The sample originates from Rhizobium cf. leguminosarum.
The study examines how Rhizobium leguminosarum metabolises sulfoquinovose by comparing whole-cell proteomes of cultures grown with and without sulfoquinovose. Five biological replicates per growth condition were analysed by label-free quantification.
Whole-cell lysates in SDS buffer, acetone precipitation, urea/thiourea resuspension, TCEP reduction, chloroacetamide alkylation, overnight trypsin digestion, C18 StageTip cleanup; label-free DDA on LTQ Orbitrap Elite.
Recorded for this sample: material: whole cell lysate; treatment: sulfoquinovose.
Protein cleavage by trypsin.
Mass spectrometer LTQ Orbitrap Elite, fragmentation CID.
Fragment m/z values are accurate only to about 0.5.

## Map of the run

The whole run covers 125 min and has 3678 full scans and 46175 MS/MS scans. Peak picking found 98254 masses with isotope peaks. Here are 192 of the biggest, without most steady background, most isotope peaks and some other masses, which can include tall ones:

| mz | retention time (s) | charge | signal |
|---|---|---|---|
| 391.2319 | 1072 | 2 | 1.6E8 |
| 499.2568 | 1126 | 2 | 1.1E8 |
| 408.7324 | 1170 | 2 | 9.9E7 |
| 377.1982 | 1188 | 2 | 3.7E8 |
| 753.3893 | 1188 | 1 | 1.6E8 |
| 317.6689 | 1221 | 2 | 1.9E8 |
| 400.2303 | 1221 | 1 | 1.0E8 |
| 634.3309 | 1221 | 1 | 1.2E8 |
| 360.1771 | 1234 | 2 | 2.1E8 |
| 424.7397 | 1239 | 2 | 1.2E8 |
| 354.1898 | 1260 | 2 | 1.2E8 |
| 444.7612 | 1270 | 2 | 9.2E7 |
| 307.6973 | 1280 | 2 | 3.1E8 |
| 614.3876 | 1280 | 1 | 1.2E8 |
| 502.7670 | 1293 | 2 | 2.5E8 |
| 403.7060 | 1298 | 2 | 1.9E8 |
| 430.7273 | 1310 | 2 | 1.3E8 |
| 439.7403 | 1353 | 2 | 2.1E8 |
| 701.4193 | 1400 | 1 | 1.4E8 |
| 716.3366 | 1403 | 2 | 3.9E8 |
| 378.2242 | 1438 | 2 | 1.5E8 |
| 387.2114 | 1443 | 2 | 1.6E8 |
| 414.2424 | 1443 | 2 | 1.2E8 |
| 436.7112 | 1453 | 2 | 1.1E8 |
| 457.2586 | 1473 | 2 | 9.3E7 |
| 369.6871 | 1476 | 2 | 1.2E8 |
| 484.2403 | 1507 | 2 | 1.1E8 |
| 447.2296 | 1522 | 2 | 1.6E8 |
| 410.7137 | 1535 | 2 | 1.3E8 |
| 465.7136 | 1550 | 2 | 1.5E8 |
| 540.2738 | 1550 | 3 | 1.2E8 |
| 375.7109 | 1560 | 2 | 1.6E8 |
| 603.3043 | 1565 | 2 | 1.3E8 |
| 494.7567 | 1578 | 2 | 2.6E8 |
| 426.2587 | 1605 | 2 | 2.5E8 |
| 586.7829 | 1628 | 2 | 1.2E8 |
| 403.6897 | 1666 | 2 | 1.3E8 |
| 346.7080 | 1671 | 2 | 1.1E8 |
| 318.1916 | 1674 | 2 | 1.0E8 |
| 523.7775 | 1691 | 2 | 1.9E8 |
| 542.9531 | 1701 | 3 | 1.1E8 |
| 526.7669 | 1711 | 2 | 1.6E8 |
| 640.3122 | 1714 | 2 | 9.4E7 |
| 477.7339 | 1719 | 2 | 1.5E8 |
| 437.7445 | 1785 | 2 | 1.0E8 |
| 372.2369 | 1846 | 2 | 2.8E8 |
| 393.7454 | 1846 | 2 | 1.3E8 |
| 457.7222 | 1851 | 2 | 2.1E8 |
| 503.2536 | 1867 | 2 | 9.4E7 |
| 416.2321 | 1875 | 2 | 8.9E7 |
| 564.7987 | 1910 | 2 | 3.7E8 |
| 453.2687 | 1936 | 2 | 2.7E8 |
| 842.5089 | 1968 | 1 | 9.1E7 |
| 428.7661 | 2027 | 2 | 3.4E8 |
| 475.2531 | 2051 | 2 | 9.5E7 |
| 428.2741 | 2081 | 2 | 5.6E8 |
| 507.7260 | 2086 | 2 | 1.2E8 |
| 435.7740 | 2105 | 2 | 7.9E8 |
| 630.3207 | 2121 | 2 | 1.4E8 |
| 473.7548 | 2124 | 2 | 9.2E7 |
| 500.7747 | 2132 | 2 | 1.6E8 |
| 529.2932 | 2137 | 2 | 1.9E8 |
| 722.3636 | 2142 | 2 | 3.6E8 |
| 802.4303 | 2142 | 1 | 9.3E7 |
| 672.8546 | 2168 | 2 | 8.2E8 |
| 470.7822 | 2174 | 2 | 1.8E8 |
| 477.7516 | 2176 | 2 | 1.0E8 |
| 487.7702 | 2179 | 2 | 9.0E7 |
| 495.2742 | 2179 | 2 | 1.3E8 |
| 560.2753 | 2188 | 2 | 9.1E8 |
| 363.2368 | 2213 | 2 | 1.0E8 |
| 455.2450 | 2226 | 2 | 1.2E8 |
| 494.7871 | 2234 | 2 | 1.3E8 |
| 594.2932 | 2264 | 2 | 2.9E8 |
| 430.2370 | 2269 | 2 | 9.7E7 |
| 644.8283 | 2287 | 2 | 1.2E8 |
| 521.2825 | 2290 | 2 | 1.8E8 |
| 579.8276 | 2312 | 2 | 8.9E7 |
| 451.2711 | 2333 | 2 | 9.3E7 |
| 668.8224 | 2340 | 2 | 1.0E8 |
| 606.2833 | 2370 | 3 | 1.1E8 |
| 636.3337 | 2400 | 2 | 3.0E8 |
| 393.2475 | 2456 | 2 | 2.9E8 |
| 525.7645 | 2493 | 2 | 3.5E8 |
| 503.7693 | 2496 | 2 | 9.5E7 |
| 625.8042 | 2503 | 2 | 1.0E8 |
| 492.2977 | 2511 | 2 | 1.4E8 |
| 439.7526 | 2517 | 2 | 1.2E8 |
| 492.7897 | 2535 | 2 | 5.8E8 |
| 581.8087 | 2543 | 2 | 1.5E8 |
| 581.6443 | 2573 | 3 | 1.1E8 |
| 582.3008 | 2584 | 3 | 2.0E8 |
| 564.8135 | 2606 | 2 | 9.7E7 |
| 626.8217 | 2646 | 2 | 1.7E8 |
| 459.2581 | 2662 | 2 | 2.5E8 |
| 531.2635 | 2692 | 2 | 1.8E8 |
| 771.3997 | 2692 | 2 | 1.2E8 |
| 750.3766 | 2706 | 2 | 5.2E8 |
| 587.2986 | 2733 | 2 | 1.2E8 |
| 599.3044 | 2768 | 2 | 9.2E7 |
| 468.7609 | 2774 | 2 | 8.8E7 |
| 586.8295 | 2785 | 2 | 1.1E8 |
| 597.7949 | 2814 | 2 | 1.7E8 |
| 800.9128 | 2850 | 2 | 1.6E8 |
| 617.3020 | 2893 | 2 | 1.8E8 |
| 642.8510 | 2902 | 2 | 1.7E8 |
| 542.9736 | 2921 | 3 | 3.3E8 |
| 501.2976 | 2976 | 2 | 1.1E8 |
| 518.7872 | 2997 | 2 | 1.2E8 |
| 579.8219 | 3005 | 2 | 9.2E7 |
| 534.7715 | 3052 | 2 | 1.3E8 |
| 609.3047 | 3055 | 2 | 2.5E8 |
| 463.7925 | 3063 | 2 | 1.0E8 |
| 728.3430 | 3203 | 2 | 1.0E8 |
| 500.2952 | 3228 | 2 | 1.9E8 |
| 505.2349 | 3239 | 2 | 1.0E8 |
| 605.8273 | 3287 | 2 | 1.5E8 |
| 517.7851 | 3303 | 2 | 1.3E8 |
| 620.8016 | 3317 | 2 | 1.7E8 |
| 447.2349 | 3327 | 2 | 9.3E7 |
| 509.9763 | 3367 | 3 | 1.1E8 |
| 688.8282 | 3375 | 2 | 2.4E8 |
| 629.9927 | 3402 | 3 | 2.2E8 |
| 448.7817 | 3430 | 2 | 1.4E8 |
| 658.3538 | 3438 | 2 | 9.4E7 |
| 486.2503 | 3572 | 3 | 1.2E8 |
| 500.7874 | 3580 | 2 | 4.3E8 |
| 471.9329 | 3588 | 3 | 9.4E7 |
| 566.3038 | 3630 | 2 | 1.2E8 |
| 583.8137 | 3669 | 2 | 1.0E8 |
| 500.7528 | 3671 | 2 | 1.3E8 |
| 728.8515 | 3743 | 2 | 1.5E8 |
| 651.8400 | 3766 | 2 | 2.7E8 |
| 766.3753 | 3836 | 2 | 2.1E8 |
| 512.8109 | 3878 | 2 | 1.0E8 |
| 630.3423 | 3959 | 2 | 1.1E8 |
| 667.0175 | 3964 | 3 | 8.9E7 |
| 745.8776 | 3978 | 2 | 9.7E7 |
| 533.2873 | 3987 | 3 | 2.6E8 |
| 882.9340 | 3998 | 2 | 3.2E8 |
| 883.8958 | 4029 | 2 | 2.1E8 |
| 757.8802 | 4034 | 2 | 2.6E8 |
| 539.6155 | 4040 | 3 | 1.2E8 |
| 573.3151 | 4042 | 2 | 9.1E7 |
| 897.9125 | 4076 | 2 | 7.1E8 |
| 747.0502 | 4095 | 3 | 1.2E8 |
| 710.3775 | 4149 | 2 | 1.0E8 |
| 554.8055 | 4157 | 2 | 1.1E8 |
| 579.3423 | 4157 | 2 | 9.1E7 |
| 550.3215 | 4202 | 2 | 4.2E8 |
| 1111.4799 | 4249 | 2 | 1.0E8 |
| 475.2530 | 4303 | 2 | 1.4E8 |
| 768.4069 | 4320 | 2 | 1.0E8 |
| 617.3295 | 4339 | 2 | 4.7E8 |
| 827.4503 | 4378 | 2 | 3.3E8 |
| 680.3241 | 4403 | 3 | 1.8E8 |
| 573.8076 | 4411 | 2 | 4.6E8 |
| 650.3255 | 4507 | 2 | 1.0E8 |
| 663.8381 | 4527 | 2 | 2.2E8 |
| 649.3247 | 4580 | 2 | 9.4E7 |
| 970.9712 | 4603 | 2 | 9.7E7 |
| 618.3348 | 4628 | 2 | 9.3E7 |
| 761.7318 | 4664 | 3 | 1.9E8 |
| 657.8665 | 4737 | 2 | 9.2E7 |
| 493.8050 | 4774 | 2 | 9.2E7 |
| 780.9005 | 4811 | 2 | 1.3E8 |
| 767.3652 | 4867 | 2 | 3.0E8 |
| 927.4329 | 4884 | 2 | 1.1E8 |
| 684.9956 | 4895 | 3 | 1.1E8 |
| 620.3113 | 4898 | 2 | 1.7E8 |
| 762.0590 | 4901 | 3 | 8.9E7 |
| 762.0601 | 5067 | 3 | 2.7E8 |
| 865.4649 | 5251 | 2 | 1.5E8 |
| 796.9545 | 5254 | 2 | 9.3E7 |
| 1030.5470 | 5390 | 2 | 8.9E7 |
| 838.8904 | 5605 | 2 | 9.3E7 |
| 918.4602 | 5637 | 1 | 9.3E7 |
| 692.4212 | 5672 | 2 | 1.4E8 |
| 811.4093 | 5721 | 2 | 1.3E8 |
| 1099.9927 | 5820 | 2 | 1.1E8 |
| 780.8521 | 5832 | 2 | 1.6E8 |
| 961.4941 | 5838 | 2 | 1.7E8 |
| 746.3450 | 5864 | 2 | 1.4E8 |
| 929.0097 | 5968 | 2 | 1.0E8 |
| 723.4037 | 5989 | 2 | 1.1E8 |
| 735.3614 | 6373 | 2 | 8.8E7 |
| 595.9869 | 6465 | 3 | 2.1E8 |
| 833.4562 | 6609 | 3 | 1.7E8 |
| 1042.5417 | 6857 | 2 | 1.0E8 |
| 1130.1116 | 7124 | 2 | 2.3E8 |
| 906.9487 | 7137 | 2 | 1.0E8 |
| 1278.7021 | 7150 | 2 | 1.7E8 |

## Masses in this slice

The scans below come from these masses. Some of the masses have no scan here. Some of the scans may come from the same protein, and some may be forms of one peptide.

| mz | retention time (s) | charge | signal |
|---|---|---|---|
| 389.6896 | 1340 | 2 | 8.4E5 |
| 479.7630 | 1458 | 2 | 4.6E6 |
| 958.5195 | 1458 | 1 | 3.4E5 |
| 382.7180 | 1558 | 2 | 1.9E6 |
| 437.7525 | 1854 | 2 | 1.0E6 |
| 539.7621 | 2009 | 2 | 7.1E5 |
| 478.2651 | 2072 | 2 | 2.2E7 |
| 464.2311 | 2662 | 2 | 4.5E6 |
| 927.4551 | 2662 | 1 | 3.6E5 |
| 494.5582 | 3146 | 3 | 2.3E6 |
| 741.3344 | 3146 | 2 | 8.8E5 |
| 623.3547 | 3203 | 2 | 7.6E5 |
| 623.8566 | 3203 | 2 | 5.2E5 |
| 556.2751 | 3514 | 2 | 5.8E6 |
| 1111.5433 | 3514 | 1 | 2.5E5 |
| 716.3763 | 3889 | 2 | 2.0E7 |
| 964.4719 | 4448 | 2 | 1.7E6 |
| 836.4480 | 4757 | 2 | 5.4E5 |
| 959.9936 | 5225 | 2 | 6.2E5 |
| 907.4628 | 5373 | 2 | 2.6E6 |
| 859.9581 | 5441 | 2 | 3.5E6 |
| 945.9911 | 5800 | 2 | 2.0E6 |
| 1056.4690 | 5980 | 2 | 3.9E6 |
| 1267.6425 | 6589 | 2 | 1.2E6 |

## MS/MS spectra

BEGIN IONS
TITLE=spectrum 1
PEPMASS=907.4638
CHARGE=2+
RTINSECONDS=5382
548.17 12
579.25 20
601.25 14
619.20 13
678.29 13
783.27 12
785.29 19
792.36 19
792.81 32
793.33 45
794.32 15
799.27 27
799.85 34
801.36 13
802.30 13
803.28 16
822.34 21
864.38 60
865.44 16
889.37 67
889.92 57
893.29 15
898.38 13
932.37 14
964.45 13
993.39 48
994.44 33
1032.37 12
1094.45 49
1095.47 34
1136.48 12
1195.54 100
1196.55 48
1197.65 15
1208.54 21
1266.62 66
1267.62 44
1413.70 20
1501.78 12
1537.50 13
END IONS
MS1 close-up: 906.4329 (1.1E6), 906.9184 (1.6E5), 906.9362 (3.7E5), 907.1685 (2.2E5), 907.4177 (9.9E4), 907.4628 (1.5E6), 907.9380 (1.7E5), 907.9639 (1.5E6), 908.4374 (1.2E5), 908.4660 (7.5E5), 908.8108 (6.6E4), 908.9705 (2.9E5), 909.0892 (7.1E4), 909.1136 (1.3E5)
Peptide call: LVTSFATTEADVDGFLK
Confidence in the match: 99%
Fragment matches: y5+ = 579.25 | y6+ = 678.29 | y7+ = 793.33 | y8+ = 864.38 | y9+ = 993.39 | y10+ = 1094.45 | y11+ = 1195.54 | y12+ = 1266.62 | y13+ = 1413.70 | y15++ = 801.36 | b5+ = 548.17 | b6+ = 619.20 | b11+ = 1136.48 | y15-H2O++ = 792.36 | b6-H2O+ = 601.25 | b8-H2O+ = 803.28 | b9-H2O+ = 932.37 | precursor-H2O++ = 898.38 | y7+ isotope = 794.32 | y8+ isotope = 865.44 | y9+ isotope = 994.44 | y10+ isotope = 1095.47 | y11+ isotope = 1196.55 | y12+ isotope = 1267.62

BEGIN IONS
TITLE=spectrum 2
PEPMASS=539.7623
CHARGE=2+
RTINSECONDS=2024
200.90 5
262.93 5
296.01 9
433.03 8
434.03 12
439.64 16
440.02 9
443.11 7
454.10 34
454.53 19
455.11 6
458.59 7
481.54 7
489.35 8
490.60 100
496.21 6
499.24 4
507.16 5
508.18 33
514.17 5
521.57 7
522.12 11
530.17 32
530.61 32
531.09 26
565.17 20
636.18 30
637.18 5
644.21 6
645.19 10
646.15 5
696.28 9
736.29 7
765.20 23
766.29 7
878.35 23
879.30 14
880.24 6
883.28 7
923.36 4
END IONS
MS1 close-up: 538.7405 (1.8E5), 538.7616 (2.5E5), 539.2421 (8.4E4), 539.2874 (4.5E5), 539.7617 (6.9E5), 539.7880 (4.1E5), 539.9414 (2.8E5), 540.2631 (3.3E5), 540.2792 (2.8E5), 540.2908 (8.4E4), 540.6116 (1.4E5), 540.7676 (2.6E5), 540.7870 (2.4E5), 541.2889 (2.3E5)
Peptide call: VTLEAMDGSR
Confidence in the match: 99%
Fragment matches: y4+ = 434.03 | y5+ = 565.17 | y6+ = 636.18 | y7+ = 765.20 | y8+ = 878.35 | y8++ = 439.64 | y9++ = 490.60 | b2+ = 200.90 | b4+ = 443.11 | b5+ = 514.17 | b6+ = 645.19 | b3-H2O+ = 296.01 | b5-H2O+ = 496.21 | precursor-H2O++ = 530.61 | y6+ isotope = 637.18 | b6+ isotope = 646.15 | y7+ isotope = 766.29 | y8+ isotope = 879.30

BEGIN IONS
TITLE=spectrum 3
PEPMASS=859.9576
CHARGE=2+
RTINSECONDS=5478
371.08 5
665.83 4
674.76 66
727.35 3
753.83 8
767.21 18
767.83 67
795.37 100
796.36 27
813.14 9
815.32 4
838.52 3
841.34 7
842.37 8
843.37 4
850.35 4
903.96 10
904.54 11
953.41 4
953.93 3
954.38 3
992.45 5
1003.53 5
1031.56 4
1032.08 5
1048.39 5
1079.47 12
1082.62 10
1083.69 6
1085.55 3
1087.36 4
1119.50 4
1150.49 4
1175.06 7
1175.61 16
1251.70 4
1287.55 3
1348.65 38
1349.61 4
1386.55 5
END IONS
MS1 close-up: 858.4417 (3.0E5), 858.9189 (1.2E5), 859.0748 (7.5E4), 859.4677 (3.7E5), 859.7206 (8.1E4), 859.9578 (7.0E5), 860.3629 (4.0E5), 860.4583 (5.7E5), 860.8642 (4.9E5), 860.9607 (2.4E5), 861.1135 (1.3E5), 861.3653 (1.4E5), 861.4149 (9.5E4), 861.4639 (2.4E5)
Peptide call: LAWPTASNEVFAVVSK
Confidence in the match: 99%
Fragment matches: y9+ = 992.45 | y10+ = 1079.47 | y11+ = 1150.49 | y12+ = 1251.70 | y13+ = 1348.65 | y13++ = 674.76 | y14++ = 767.83 | b3+ = 371.08 | b7+ = 727.35 | b8+ = 841.34 | b12+ = 1287.55 | b13+ = 1386.55 | y13-H2O++ = 665.83 | b9-NH3+ = 953.41 | y13+ isotope = 1349.61

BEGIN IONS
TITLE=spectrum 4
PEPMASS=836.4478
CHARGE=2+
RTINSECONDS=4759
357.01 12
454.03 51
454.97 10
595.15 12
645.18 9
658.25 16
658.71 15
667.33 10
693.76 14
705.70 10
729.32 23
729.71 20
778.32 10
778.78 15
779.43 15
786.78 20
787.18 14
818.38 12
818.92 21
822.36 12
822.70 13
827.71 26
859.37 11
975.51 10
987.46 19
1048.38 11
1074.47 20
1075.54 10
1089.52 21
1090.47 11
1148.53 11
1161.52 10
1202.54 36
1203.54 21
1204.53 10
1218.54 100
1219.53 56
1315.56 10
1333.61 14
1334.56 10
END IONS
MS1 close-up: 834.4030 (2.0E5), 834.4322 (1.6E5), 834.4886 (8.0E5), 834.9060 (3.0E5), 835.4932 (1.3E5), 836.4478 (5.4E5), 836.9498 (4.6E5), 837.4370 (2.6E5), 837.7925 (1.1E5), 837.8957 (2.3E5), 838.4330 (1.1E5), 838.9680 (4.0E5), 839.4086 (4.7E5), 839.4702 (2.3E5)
Peptide call: IDGAIGASGATLELIDR
Confidence in the match: 65%
Runners-up: IDGAIGASGATIELIDR [30%]
The sequence fits with Ile and with Leu.
Fragment matches for the first candidate: y5+ = 645.18 | y7+ = 859.37 | y9+ = 987.46 | y10+ = 1074.47 | y12+ = 1202.54 | y13+ = 1315.56 | y13++ = 658.25 | y14++ = 693.76 | b4+ = 357.01 | b8-H2O+ = 667.33 | precursor-H2O++ = 827.71 | y10+ isotope = 1075.54 | y12+ isotope = 1203.54

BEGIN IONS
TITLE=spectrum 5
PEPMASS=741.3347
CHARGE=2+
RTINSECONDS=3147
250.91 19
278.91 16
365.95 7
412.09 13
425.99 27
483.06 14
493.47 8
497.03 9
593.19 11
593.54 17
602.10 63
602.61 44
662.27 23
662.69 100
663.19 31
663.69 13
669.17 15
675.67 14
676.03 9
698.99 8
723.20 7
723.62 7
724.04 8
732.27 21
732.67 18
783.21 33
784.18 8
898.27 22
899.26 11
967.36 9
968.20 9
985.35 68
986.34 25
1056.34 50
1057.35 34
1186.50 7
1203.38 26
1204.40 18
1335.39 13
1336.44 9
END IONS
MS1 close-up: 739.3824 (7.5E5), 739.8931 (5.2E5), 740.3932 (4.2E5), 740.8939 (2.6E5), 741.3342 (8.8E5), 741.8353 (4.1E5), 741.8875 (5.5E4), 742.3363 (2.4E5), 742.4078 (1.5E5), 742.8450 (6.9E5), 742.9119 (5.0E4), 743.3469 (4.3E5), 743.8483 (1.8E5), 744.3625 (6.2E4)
Peptide call: MFFASDNWAGAHK
Confidence in the match: 99%
Fragment matches: y4+ = 412.09 | y5+ = 483.06 | y6+ = 669.17 | y7+ = 783.21 | y8+ = 898.27 | y9+ = 985.35 | y9++ = 493.47 | y10+ = 1056.34 | y11+ = 1203.38 | y11++ = 602.10 | y12++ = 675.67 | b2+ = 278.91 | b3+ = 425.99 | b4+ = 497.03 | b6+ = 698.99 | b12+ = 1335.39 | y9-H2O+ = 967.36 | y11-NH3+ = 1186.50 | y11-H2O++ = 593.19 | a2+ = 250.91 | precursor-H2O++ = 732.27 | y7+ isotope = 784.18 | y8+ isotope = 899.26 | y9+ isotope = 986.34 | y10+ isotope = 1057.35 | y11+ isotope = 1204.40 | b12+ isotope = 1336.44

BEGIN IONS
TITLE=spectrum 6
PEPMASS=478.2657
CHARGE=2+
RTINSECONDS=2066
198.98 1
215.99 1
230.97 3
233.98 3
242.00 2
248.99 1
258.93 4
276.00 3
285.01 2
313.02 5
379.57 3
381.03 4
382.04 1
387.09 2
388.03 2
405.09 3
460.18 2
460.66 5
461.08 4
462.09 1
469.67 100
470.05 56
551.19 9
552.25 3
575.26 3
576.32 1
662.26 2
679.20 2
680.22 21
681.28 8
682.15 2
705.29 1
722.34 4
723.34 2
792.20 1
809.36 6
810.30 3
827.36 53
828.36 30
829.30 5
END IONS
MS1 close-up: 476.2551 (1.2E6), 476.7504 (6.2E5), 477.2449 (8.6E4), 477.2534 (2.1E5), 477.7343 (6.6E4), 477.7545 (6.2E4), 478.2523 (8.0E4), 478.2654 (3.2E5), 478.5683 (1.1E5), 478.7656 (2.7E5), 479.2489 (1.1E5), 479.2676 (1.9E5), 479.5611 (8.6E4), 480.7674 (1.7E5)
Peptide call: KFEGLFSK
Confidence in the match: 99%
Fragment matches: y2+ = 233.98 | y3+ = 381.03 | y5+ = 551.19 | y6+ = 680.22 | y7+ = 827.36 | b2+ = 276.00 | b3+ = 405.09 | b5+ = 575.26 | b6+ = 722.34 | b2-NH3+ = 258.93 | precursor-NH3++ = 470.05 | y5+ isotope = 552.25 | b5+ isotope = 576.32 | y6+ isotope = 681.28 | b6+ isotope = 723.34 | y7+ isotope = 828.36

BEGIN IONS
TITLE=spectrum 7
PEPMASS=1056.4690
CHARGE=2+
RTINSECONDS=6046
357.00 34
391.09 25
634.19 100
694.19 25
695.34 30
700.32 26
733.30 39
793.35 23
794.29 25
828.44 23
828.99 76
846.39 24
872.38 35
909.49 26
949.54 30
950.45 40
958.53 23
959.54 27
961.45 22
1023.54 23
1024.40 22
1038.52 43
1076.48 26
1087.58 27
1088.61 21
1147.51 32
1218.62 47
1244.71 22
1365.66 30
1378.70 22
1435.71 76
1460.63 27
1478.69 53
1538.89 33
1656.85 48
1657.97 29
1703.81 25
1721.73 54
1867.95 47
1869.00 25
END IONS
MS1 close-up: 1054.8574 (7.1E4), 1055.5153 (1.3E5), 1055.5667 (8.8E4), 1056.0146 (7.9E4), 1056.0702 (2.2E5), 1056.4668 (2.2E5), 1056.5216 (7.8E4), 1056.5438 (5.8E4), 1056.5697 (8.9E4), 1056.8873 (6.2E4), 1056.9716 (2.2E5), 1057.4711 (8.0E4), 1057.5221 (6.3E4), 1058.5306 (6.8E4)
Peptide call: TIEDFAGC[Carbamidomethyl]AADDLVGWSER
Confidence in the match: 99%
Fragment matches: y3+ = 391.09 | y5+ = 634.19 | y6+ = 733.30 | y7+ = 846.39 | y8+ = 961.45 | y9+ = 1076.48 | y10+ = 1147.51 | y11+ = 1218.62 | y12+ = 1378.70 | y13+ = 1435.71 | y17++ = 949.54 | b14+ = 1478.69 | b16+ = 1721.73 | y7-H2O+ = 828.44 | b14-H2O+ = 1460.63 | b16-H2O+ = 1703.81

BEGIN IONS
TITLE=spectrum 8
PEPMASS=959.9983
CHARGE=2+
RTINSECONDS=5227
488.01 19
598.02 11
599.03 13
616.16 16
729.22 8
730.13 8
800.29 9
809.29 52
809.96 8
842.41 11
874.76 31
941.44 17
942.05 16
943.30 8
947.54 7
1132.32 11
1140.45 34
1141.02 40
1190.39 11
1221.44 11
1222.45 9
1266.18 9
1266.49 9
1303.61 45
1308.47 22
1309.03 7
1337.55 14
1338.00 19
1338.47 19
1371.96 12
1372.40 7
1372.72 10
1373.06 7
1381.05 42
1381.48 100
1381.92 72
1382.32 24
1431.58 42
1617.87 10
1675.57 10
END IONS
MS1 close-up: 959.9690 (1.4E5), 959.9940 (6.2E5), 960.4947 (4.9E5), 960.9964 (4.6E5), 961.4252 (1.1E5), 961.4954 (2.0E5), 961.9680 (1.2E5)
Peptide call: AVMPLVSDTYLIQPDEK
Confidence in the match: 99%
Fragment matches: y4+ = 488.01 | y5+ = 616.16 | y6+ = 729.22 | y7+ = 842.41 | y10+ = 1221.44 | y11+ = 1308.47 | y14+ = 1617.87 | y14++ = 809.29 | y15++ = 874.76 | b11+ = 1190.39 | b12+ = 1303.61 | b13+ = 1431.58 | y5-NH3+ = 599.03 | y14-H2O++ = 800.29 | y10+ isotope = 1222.45

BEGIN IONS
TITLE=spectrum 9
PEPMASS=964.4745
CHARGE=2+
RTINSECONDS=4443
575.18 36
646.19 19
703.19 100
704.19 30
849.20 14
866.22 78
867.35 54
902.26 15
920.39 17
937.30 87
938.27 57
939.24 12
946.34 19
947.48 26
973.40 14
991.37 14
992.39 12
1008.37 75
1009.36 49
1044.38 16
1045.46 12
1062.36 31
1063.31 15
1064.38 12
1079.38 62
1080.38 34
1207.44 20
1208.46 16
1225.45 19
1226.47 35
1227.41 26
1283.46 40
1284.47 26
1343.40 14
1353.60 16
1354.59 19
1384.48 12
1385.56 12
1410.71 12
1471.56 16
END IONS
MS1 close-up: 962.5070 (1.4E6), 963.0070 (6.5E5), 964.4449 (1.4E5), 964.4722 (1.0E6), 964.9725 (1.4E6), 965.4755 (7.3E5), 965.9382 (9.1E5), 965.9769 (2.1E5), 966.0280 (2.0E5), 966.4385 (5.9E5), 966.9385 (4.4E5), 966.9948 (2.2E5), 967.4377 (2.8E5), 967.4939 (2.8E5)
Peptide call: LLTESTGFAAAYGAGDLDR
Confidence in the match: 99%
Fragment matches: y5+ = 575.18 | y6+ = 646.19 | y7+ = 703.19 | y8+ = 866.22 | y9+ = 937.30 | y10+ = 1008.37 | y11+ = 1079.38 | y12+ = 1226.47 | y13+ = 1283.46 | y14+ = 1384.48 | y15+ = 1471.56 | b9+ = 920.39 | b10+ = 991.37 | b11+ = 1062.36 | b12+ = 1225.45 | b14+ = 1353.60 | b15+ = 1410.71 | b9-H2O+ = 902.26 | b10-H2O+ = 973.40 | b11-H2O+ = 1044.38 | b12-H2O+ = 1207.44 | b8+ or y8-NH3+ = 849.20 | y7+ isotope = 704.19 | y8+ isotope = 867.35 | y9+ isotope = 938.27 | y10+ isotope = 1009.36 | b11-H2O+ isotope = 1045.46 | b11+ isotope = 1063.31 | y11+ isotope = 1080.38 | y12+ isotope = 1227.41 | y13+ isotope = 1284.47 | y14+ isotope = 1385.56

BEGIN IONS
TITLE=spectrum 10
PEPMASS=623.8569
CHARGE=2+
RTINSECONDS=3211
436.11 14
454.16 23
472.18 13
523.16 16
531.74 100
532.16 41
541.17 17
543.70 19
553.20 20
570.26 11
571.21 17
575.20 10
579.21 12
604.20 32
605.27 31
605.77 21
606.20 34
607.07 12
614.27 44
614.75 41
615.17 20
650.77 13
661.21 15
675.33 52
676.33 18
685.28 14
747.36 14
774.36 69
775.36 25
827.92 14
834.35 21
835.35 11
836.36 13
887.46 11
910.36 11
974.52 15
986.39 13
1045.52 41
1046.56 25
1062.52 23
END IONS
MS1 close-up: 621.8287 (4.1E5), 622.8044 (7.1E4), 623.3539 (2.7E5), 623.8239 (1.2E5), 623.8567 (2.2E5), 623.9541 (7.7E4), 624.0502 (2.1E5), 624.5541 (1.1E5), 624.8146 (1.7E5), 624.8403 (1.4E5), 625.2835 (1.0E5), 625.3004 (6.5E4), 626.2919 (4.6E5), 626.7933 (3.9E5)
Peptide call: TVASLVANETLK selected as M+1
Confidence in the match: 99%
Fragment matches: y5+ = 604.20 | y6+ = 675.33 | y7+ = 774.36 | y8+ = 887.46 | y9+ = 974.52 | y10+ = 1045.52 | b5+ = 472.18 | b6+ = 571.21 | b10+ = 986.39 | b5-H2O+ = 454.16 | b6-H2O+ = 553.20 | precursor-H2O++ = 614.27 | y6+ isotope = 676.33 | y7+ isotope = 775.36 | y10+ isotope = 1046.56

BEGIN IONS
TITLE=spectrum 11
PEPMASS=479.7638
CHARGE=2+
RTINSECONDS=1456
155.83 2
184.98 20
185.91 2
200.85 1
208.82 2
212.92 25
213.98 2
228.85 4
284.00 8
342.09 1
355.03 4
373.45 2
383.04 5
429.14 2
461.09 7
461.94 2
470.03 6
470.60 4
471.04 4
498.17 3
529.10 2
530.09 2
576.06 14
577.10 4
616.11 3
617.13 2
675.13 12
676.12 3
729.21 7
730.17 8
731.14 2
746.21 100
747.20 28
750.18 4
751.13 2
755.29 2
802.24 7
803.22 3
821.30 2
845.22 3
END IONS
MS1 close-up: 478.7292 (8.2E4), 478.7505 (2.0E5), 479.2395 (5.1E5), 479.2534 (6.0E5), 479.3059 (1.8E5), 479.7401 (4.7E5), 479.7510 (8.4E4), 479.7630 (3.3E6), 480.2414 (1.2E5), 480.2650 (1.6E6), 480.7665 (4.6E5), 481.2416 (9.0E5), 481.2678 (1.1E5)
Peptide call: LVAVDGEAGK
Confidence in the match: 99%
Fragment matches: y5+ = 461.09 | y6+ = 576.06 | y7+ = 675.13 | y8+ = 746.21 | y9+ = 845.22 | b2+ = 212.92 | b3+ = 284.00 | b4+ = 383.04 | b5+ = 498.17 | b8+ = 755.29 | y8-NH3+ = 729.21 | a2+ = 184.98 | a4+ = 355.03 | precursor-H2O++ = 470.60 | y5+ isotope = 461.94 | y6+ isotope = 577.10 | y7+ isotope = 676.12 | y8+ isotope = 747.20

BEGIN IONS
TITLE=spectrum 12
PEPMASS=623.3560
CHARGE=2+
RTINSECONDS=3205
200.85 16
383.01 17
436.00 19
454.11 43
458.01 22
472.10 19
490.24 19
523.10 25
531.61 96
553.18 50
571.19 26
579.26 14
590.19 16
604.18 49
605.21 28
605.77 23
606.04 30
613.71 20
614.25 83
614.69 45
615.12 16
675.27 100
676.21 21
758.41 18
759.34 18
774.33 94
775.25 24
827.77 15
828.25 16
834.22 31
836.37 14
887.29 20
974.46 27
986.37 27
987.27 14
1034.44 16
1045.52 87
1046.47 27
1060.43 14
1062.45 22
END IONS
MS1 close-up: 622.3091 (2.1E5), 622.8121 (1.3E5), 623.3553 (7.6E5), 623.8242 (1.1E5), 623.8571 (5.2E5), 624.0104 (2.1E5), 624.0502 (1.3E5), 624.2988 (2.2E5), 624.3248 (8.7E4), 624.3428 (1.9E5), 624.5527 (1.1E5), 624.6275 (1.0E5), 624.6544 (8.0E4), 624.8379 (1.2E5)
Peptide call: TVASLVANETLK
Confidence in the match: 99%
Fragment matches: y4+ = 490.24 | y5+ = 604.18 | y6+ = 675.27 | y7+ = 774.33 | y8+ = 887.29 | y9+ = 974.46 | y10+ = 1045.52 | y10++ = 523.10 | b2+ = 200.85 | b5+ = 472.10 | b6+ = 571.19 | b10+ = 986.37 | b5-H2O+ = 454.11 | b6-H2O+ = 553.18 | precursor-H2O++ = 614.25 | y6+ isotope = 676.21 | y7+ isotope = 775.25 | b10+ isotope = 987.27 | y10+ isotope = 1046.47

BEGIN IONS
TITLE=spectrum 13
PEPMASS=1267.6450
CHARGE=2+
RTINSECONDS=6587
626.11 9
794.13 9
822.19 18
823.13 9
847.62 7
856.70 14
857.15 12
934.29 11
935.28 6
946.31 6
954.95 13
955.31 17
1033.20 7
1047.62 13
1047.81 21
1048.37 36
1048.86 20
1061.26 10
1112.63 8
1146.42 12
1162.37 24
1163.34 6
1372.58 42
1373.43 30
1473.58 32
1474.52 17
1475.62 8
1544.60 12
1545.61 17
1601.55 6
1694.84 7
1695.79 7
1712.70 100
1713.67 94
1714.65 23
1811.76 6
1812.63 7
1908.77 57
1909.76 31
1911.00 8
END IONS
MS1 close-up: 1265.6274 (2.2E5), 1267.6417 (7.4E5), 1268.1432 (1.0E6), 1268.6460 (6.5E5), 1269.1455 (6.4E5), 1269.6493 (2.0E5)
Peptide call: FYEWPVPAATPELVSESETLIR
Confidence in the match: 99%
Fragment matches: y8+ = 934.29 | y10+ = 1146.42 | y12+ = 1372.58 | y13+ = 1473.58 | y14+ = 1544.60 | y16+ = 1712.70 | y16++ = 856.70 | y17+ = 1811.76 | y18+ = 1908.77 | y18++ = 955.31 | y19++ = 1048.37 | y20++ = 1112.63 | b4+ = 626.11 | b6+ = 822.19 | b9+ = 1061.26 | b10+ = 1162.37 | y16-H2O+ = 1694.84 | a6+ = 794.13 | b6+ isotope = 823.13 | y8+ isotope = 935.28 | b10+ isotope = 1163.34 | y12+ isotope = 1373.43 | y13+ isotope = 1474.52 | y16+ isotope = 1713.67 | y17+ isotope = 1812.63 | y18+ isotope = 1909.76

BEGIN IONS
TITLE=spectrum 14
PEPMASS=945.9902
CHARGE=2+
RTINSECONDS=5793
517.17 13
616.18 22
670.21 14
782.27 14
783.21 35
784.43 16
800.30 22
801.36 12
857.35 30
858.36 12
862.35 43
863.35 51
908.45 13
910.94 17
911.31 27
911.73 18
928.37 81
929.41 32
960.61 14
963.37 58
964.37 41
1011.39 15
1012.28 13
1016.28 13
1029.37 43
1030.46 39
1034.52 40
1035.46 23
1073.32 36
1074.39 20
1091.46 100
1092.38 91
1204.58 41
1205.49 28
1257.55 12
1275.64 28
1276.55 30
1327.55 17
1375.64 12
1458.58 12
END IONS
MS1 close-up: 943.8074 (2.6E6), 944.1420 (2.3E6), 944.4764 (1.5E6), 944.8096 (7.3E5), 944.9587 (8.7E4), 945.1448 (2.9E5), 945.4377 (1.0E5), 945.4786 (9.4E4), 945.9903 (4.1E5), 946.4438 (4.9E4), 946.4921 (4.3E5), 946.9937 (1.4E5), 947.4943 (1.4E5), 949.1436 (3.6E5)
Peptide call: FANALVALGATPAEMTWK
Confidence in the match: 90%
Fragment matches: y7+ = 862.35 | y8+ = 963.37 | y9+ = 1034.52 | y10+ = 1091.46 | y11+ = 1204.58 | y12+ = 1275.64 | b5+ = 517.17 | b6+ = 616.18 | b8+ = 800.30 | b9+ = 857.35 | b10+ = 928.37 | b11+ = 1029.37 | y12-H2O+ = 1257.55 | b7-NH3+ = 670.21 | b8-H2O+ = 782.27 | b8-NH3+ = 783.21 | b10-NH3+ = 911.31 | b11-H2O+ = 1011.39 | b8+ isotope = 801.36 | b9+ isotope = 858.36 | b10+ isotope = 929.41 | y8+ isotope = 964.37 | y9+ isotope = 1035.46 | y11+ isotope = 1205.49

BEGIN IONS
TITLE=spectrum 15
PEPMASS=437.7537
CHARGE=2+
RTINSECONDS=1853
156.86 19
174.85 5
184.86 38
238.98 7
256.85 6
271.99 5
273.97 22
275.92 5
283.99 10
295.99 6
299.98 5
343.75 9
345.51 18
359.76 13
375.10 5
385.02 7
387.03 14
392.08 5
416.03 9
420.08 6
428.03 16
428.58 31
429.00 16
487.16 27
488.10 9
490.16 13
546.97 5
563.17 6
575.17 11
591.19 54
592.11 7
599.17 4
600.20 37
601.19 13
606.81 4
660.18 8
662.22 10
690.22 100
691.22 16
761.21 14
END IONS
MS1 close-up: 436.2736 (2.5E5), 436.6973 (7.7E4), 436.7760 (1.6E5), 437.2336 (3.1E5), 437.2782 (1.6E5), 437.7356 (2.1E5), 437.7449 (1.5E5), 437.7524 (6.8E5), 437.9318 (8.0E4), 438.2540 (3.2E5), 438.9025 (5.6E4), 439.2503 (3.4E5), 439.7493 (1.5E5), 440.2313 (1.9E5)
Peptide call: IAVTDVTR
Confidence in the match: 99%
Fragment matches: y1+ = 174.85 | y2+ = 275.92 | y3+ = 375.10 | y4+ = 490.16 | y5+ = 591.19 | y5++ = 295.99 | y6+ = 690.22 | y6++ = 345.51 | y7+ = 761.21 | b2+ = 184.86 | b3+ = 283.99 | b4+ = 385.02 | b6+ = 599.17 | a2+ or y1-H2O+ = 156.86 | precursor-H2O++ = 428.58 | y5+ isotope = 592.11 | y6+ isotope = 691.22

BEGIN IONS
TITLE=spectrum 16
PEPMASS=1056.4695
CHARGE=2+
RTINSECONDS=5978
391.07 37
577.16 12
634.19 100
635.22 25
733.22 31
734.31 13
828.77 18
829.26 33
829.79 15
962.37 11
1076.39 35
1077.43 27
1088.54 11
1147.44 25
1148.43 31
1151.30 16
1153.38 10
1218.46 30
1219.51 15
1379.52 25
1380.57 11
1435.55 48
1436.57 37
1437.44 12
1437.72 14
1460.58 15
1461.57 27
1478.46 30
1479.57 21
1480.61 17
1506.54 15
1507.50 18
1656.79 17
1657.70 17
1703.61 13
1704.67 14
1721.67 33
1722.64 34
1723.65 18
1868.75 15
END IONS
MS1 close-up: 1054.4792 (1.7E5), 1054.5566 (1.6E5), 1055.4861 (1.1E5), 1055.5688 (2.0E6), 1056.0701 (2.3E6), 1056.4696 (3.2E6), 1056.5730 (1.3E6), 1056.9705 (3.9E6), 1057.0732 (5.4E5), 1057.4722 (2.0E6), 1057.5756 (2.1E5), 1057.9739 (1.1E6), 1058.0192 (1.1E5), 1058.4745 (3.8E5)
The same precursor as scan 7. Shared peaks include that scan's b16+, y3+, y5+, y6+, y9+, y10+, y11+ and y13+.
Peptide call: TIEDFAGC[Carbamidomethyl]AADDLVGWSER
Confidence in the match: 99%
Fragment matches: y3+ = 391.07 | y4+ = 577.16 | y5+ = 634.19 | y6+ = 733.22 | y9+ = 1076.39 | y10+ = 1147.44 | y11+ = 1218.46 | y13+ = 1435.55 | y14+ = 1506.54 | b11+ = 1151.30 | b13+ = 1379.52 | b14+ = 1478.46 | b16+ = 1721.67 | b14-H2O+ = 1460.58 | b14-NH3+ = 1461.57 | b16-H2O+ = 1703.61 | y5+ isotope = 635.22 | y9+ isotope = 1077.43 | y11+ isotope = 1219.51 | b13+ isotope = 1380.57 | y13+ isotope = 1436.57 | b14+ isotope = 1479.57 | b16-H2O+ isotope = 1704.67 | b16+ isotope = 1722.64

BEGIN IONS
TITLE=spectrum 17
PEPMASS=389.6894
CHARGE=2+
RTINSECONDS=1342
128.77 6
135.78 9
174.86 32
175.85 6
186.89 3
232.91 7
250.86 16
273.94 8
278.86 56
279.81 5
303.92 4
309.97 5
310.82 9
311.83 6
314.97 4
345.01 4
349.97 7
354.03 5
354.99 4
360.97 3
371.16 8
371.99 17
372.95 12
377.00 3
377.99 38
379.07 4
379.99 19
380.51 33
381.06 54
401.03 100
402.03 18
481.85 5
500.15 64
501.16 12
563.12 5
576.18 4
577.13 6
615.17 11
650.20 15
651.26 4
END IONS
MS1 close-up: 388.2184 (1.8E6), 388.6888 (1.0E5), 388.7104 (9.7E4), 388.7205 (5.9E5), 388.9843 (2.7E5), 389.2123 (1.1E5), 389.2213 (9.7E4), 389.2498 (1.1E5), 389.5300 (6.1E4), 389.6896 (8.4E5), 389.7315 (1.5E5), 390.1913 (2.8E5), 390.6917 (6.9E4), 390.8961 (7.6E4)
Peptide call: unassigned

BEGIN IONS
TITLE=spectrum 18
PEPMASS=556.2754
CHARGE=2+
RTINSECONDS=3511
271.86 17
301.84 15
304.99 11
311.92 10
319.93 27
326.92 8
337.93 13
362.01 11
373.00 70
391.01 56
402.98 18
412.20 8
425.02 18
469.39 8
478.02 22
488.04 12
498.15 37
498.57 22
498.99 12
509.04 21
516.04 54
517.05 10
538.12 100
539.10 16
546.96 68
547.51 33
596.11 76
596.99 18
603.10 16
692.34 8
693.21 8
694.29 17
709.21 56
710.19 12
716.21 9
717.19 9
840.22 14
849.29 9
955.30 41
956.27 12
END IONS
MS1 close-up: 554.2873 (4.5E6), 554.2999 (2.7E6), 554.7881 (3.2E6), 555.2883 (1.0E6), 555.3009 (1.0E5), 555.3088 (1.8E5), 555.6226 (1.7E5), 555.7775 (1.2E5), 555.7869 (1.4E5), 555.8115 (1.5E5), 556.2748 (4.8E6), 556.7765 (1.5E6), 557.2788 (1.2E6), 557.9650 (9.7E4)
Peptide call: GVDMLSFGGTK
Confidence in the match: 99%
Fragment matches: y3+ = 304.99 | y4+ = 362.01 | y5+ = 509.04 | y6+ = 596.11 | y7+ = 709.21 | y8+ = 840.22 | y9+ = 955.30 | y9++ = 478.02 | b3+ = 271.86 | b4+ = 402.98 | b5+ = 516.04 | b6+ = 603.10 | y7-NH3+ = 692.34 | b5-H2O+ = 498.15 | a5+ = 488.04 | precursor-H2O++ = 546.96 | b5+ isotope = 517.05 | y6+ isotope = 596.99 | y7+ isotope = 710.19 | y9+ isotope = 956.27

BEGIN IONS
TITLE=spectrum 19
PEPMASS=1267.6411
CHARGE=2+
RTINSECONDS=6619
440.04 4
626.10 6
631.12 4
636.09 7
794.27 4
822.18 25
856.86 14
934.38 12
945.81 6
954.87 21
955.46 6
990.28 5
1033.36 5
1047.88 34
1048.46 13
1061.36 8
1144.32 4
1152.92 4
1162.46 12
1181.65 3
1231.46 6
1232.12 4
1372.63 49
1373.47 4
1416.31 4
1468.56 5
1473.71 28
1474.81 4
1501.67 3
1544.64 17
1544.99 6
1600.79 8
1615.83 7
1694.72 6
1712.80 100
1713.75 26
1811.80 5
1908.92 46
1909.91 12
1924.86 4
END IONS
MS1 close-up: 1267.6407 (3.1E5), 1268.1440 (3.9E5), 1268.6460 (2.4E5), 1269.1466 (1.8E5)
Same precursor as scan 13. The peaks in common include scan 13's y13+, y14+, y16+, y16++, y17+, y18+, y18++ and y19++.
Peptide call: FYEWPVPAATPELVSESETLIR
Confidence in the match: 99%
Fragment matches: y5+ = 631.12 | y8+ = 934.38 | y12+ = 1372.63 | y13+ = 1473.71 | y14+ = 1544.64 | y15+ = 1615.83 | y16+ = 1712.80 | y16++ = 856.86 | y17+ = 1811.80 | y18+ = 1908.92 | y18++ = 954.87 | y19++ = 1047.88 | b3+ = 440.04 | b4+ = 626.10 | b6+ = 822.18 | b8+ = 990.28 | b9+ = 1061.36 | b10+ = 1162.46 | b13+ = 1501.67 | b14+ = 1600.79 | y16-H2O+ = 1694.72 | b10-H2O+ = 1144.32 | a6+ = 794.27 | a11+ = 1231.46 | y12+ isotope = 1373.47 | y13+ isotope = 1474.81 | y16+ isotope = 1713.75 | y18+ isotope = 1909.91

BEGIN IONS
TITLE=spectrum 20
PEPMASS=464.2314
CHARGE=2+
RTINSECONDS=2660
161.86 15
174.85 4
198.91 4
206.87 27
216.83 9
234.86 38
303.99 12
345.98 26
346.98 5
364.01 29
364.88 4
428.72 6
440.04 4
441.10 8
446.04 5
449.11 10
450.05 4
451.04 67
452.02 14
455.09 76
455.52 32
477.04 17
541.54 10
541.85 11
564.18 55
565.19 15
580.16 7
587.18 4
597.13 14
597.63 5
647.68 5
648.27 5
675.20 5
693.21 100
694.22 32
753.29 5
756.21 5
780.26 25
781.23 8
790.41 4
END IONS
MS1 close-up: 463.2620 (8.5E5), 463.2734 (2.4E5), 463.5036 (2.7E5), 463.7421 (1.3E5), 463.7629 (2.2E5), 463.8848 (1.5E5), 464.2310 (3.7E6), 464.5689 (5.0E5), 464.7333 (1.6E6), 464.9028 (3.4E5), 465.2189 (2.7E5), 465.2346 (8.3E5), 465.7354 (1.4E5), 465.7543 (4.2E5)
Peptide call: FSEIFER
Confidence in the match: 99%
Fragment matches: y1+ = 174.85 | y2+ = 303.99 | y3+ = 451.04 | y4+ = 564.18 | y5+ = 693.21 | y6+ = 780.26 | b2+ = 234.86 | b3+ = 364.01 | b4+ = 477.04 | b6+ = 753.29 | y5-H2O+ = 675.20 | b2-H2O+ = 216.83 | b3-H2O+ = 345.98 | a2+ = 206.87 | a4+ = 449.11 | precursor-H2O++ = 455.09 | b3+ isotope = 364.88 | y3+ isotope = 452.02 | y4+ isotope = 565.19 | y5+ isotope = 694.22 | y6+ isotope = 781.23

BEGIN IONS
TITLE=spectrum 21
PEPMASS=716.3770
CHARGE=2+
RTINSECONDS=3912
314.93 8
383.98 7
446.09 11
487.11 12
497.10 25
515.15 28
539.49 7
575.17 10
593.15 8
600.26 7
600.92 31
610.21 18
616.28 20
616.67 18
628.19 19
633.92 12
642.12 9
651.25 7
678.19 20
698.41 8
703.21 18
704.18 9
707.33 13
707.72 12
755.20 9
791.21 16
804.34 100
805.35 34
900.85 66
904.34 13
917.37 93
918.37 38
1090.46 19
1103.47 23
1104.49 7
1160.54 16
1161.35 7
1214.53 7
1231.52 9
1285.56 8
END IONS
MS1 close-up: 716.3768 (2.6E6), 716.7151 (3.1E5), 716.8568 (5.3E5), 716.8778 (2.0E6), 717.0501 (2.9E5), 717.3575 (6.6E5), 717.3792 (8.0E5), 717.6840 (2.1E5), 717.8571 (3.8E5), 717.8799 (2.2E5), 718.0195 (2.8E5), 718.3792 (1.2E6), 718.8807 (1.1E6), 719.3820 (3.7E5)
Peptide call: LSAGWITQEDLAK
Confidence in the match: 99%
Fragment matches: y4+ = 446.09 | y5+ = 575.17 | y6+ = 703.21 | y7+ = 804.34 | y8+ = 917.37 | y9+ = 1103.47 | y10+ = 1160.54 | y11+ = 1231.52 | y11++ = 616.28 | b5+ = 515.15 | b6+ = 628.19 | b12+ = 1285.56 | b5-H2O+ = 497.10 | b6-H2O+ = 610.21 | a5+ = 487.11 | a6+ = 600.26 | precursor-H2O++ = 707.33 | y6+ isotope = 704.18 | y7+ isotope = 805.35 | y8+ isotope = 918.37 | y9+ isotope = 1104.49 | y10+ isotope = 1161.35

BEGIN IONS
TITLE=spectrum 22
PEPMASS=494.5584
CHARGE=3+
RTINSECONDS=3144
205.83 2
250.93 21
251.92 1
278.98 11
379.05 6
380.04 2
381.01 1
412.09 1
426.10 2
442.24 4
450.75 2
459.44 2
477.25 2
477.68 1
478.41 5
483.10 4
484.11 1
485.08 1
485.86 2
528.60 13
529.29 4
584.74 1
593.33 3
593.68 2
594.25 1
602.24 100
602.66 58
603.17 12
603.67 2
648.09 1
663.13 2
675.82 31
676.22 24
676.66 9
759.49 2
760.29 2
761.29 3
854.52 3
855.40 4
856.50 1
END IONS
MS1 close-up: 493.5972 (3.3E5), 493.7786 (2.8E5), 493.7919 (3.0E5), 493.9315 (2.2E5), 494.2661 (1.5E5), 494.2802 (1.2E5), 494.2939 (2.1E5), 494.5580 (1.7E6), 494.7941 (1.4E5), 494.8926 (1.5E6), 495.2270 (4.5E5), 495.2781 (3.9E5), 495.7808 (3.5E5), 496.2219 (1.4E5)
The same neutral mass as scan 5, in a different charge state and at about the same time. The peaks in common include scan 5's b2+, b3+, y5+, y11++ and y12++.
Peptide call: MFFASDNWAGAHK
Confidence in the match: 99%
Fragment matches: y5+ = 483.10 | y10++ = 528.60 | y11++ = 602.24 | y12++ = 675.82 | b2+ = 278.98 | b3+ = 426.10 | y11-H2O++ = 593.33 | a2+ = 250.93 | y5+ isotope = 484.11

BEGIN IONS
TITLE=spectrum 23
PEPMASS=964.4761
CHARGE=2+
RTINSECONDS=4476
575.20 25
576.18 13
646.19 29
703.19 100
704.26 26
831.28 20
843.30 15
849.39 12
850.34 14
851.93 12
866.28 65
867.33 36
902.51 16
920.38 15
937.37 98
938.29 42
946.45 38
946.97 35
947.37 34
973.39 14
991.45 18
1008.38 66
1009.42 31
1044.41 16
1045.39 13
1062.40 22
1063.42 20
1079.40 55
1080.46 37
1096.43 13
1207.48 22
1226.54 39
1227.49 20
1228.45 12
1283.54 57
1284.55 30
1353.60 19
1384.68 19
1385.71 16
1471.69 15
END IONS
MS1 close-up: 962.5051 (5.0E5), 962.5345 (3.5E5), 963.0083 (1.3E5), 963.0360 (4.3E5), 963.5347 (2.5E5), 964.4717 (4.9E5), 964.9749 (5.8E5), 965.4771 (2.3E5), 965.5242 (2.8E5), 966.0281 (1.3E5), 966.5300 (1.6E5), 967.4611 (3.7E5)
Same precursor as scan 9. Recurring here: that scan's y8+, y9+, y10+, y11+, y12+, y13+, y14+ and y15+.
Peptide call: LLTESTGFAAAYGAGDLDR
Confidence in the match: 99%
Fragment matches: y5+ = 575.20 | y6+ = 646.19 | y7+ = 703.19 | y8+ = 866.28 | y9+ = 937.37 | y10+ = 1008.38 | y11+ = 1079.40 | y12+ = 1226.54 | y13+ = 1283.54 | y14+ = 1384.68 | y15+ = 1471.69 | b8+ = 849.39 | b9+ = 920.38 | b10+ = 991.45 | b14+ = 1353.60 | b8-H2O+ = 831.28 | b10-H2O+ = 973.39 | b11-H2O+ = 1044.41 | b12-H2O+ = 1207.48 | b11+ or y11-NH3+ = 1062.40 | y5+ isotope = 576.18 | y7+ isotope = 704.26 | y8+ isotope = 867.33 | y9+ isotope = 938.29 | y10+ isotope = 1009.42 | b11-H2O+ isotope = 1045.39 | y11+ isotope = 1080.46 | y12+ isotope = 1227.49 | y13+ isotope = 1284.55 | y14+ isotope = 1385.71

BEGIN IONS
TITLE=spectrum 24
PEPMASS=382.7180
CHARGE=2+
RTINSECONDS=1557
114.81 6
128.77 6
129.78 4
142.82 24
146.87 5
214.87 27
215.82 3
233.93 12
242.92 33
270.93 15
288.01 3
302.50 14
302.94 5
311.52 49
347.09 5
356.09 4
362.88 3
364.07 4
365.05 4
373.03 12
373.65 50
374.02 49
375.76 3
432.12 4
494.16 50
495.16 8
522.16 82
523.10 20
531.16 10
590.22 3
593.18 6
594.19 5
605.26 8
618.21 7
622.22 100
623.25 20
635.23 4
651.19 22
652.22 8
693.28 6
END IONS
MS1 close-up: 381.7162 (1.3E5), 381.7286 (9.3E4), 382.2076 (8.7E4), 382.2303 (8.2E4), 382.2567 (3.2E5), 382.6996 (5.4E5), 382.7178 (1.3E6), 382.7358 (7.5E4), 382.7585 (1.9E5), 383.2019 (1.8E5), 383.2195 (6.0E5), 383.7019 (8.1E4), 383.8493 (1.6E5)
Peptide call: AAQLFSK
Confidence in the match: 70%
Runners-up: something else [30%]
Fragment matches: y1+ = 146.87 | y2+ = 233.93 | y4+ = 494.16 | y5+ = 622.22 | y5++ = 311.52 | y6+ = 693.28 | y6++ = 347.09 | b2+ = 142.82 | b3+ = 270.93 | b5+ = 531.16 | b6+ = 618.21 | y3-NH3+ = 364.07 | y5-NH3+ = 605.26 | a3+ = 242.92 | a4+ = 356.09 | a6+ = 590.22 | precursor-H2O++ = 373.65 | y4+ isotope = 495.16 | y5+ isotope = 623.25

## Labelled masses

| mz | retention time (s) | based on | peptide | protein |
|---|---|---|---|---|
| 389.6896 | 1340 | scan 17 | not assigned | - |
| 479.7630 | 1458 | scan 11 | LVAVDGEAGK | L-threonine aldolase (A0A4Q8YBI2) |
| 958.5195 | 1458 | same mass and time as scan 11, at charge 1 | LVAVDGEAGK | L-threonine aldolase (A0A4Q8YBI2) |
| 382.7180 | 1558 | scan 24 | AAQLFSK (uncertain) | L-threonine aldolase (A0A4Q8YBI2), if the peptide is right |
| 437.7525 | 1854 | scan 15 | IAVTDVTR | Multicopper oxidase domain-containing protein (A0A7K3VBI7) |
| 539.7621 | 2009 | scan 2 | VTLEAMDGSR | Single-stranded-DNA-specific exonuclease RecJ (A0A154IA98) |
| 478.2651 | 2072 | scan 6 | KFEGLFSK | nusA |
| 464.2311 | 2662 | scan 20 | FSEIFER | L-threonine aldolase (A0A4Q8YBI2) |
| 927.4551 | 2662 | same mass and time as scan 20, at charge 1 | FSEIFER | L-threonine aldolase (A0A4Q8YBI2) |
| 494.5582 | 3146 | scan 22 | MFFASDNWAGAHK | L-threonine aldolase (A0A4Q8YBI2) |
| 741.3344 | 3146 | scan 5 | MFFASDNWAGAHK | L-threonine aldolase (A0A4Q8YBI2) |
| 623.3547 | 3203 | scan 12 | TVASLVANETLK | Single-stranded-DNA-specific exonuclease RecJ (A0A154IA98) |
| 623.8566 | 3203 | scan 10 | TVASLVANETLK selected as M+1 | Single-stranded-DNA-specific exonuclease RecJ (A0A154IA98) |
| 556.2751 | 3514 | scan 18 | GVDMLSFGGTK | L-threonine aldolase (A0A4Q8YBI2) |
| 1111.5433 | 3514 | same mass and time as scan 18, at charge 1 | GVDMLSFGGTK | L-threonine aldolase (A0A4Q8YBI2) |
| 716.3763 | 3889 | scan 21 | LSAGWITQEDLAK | nusA |
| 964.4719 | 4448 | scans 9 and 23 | LLTESTGFAAAYGAGDLDR | L-threonine aldolase (A0A4Q8YBI2) |
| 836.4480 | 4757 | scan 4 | IDGAIGASGATLELIDR (I or L uncertain) | Single-stranded-DNA-specific exonuclease RecJ (A0A154IA98) |
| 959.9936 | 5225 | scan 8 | AVMPLVSDTYLIQPDEK | Multicopper oxidase domain-containing protein (A0A7K3VBI7) |
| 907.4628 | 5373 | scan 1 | LVTSFATTEADVDGFLK | L-threonine aldolase (A0A4Q8YBI2) |
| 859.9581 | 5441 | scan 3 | LAWPTASNEVFAVVSK | L-threonine aldolase (A0A4Q8YBI2) |
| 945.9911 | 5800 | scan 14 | FANALVALGATPAEMTWK | L-threonine aldolase (A0A4Q8YBI2) |
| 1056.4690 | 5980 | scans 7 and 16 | TIEDFAGC[Carbamidomethyl]AADDLVGWSER | nusA |
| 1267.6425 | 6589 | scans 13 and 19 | FYEWPVPAATPELVSESETLIR | L-threonine aldolase (A0A4Q8YBI2) |

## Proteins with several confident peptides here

- Scans 1, 3, 5, 9, 11, 13, 14, 18, 19, 20, 22 and 23: 9 peptides of L-threonine aldolase (ELI03_18485, A0A4Q8YBI2, Rhizobium leguminosarum). These scans cover residues 1-13, 19-37, 43-49, 102-111, 175-192, 194-204, 280-295 and 308-346 of its 350 residues. Scan 24 may belong here too.
- Scans 2, 4, 10 and 12: 3 peptides of Single-stranded-DNA-specific exonuclease RecJ (A4A59_04745, A0A154IA98, Rhizobium leguminosarum). These scans cover residues 474-502 and 538-547 of its 600 residues.
- Scans 6, 7, 16 and 21: 3 peptides of Transcription termination/antitermination protein NusA (nusA, A0A1S9GWR1, Rhizobium laguerreae). These scans cover residues 459-477, 484-491 and 508-520 of its 533 residues.
- Scans 8 and 15: 2 peptides of Multicopper oxidase domain-containing protein (GR257_04970, A0A7K3VBI7, Rhizobium leguminosarum). These scans cover residues 223-230 and 413-429 of its 463 residues.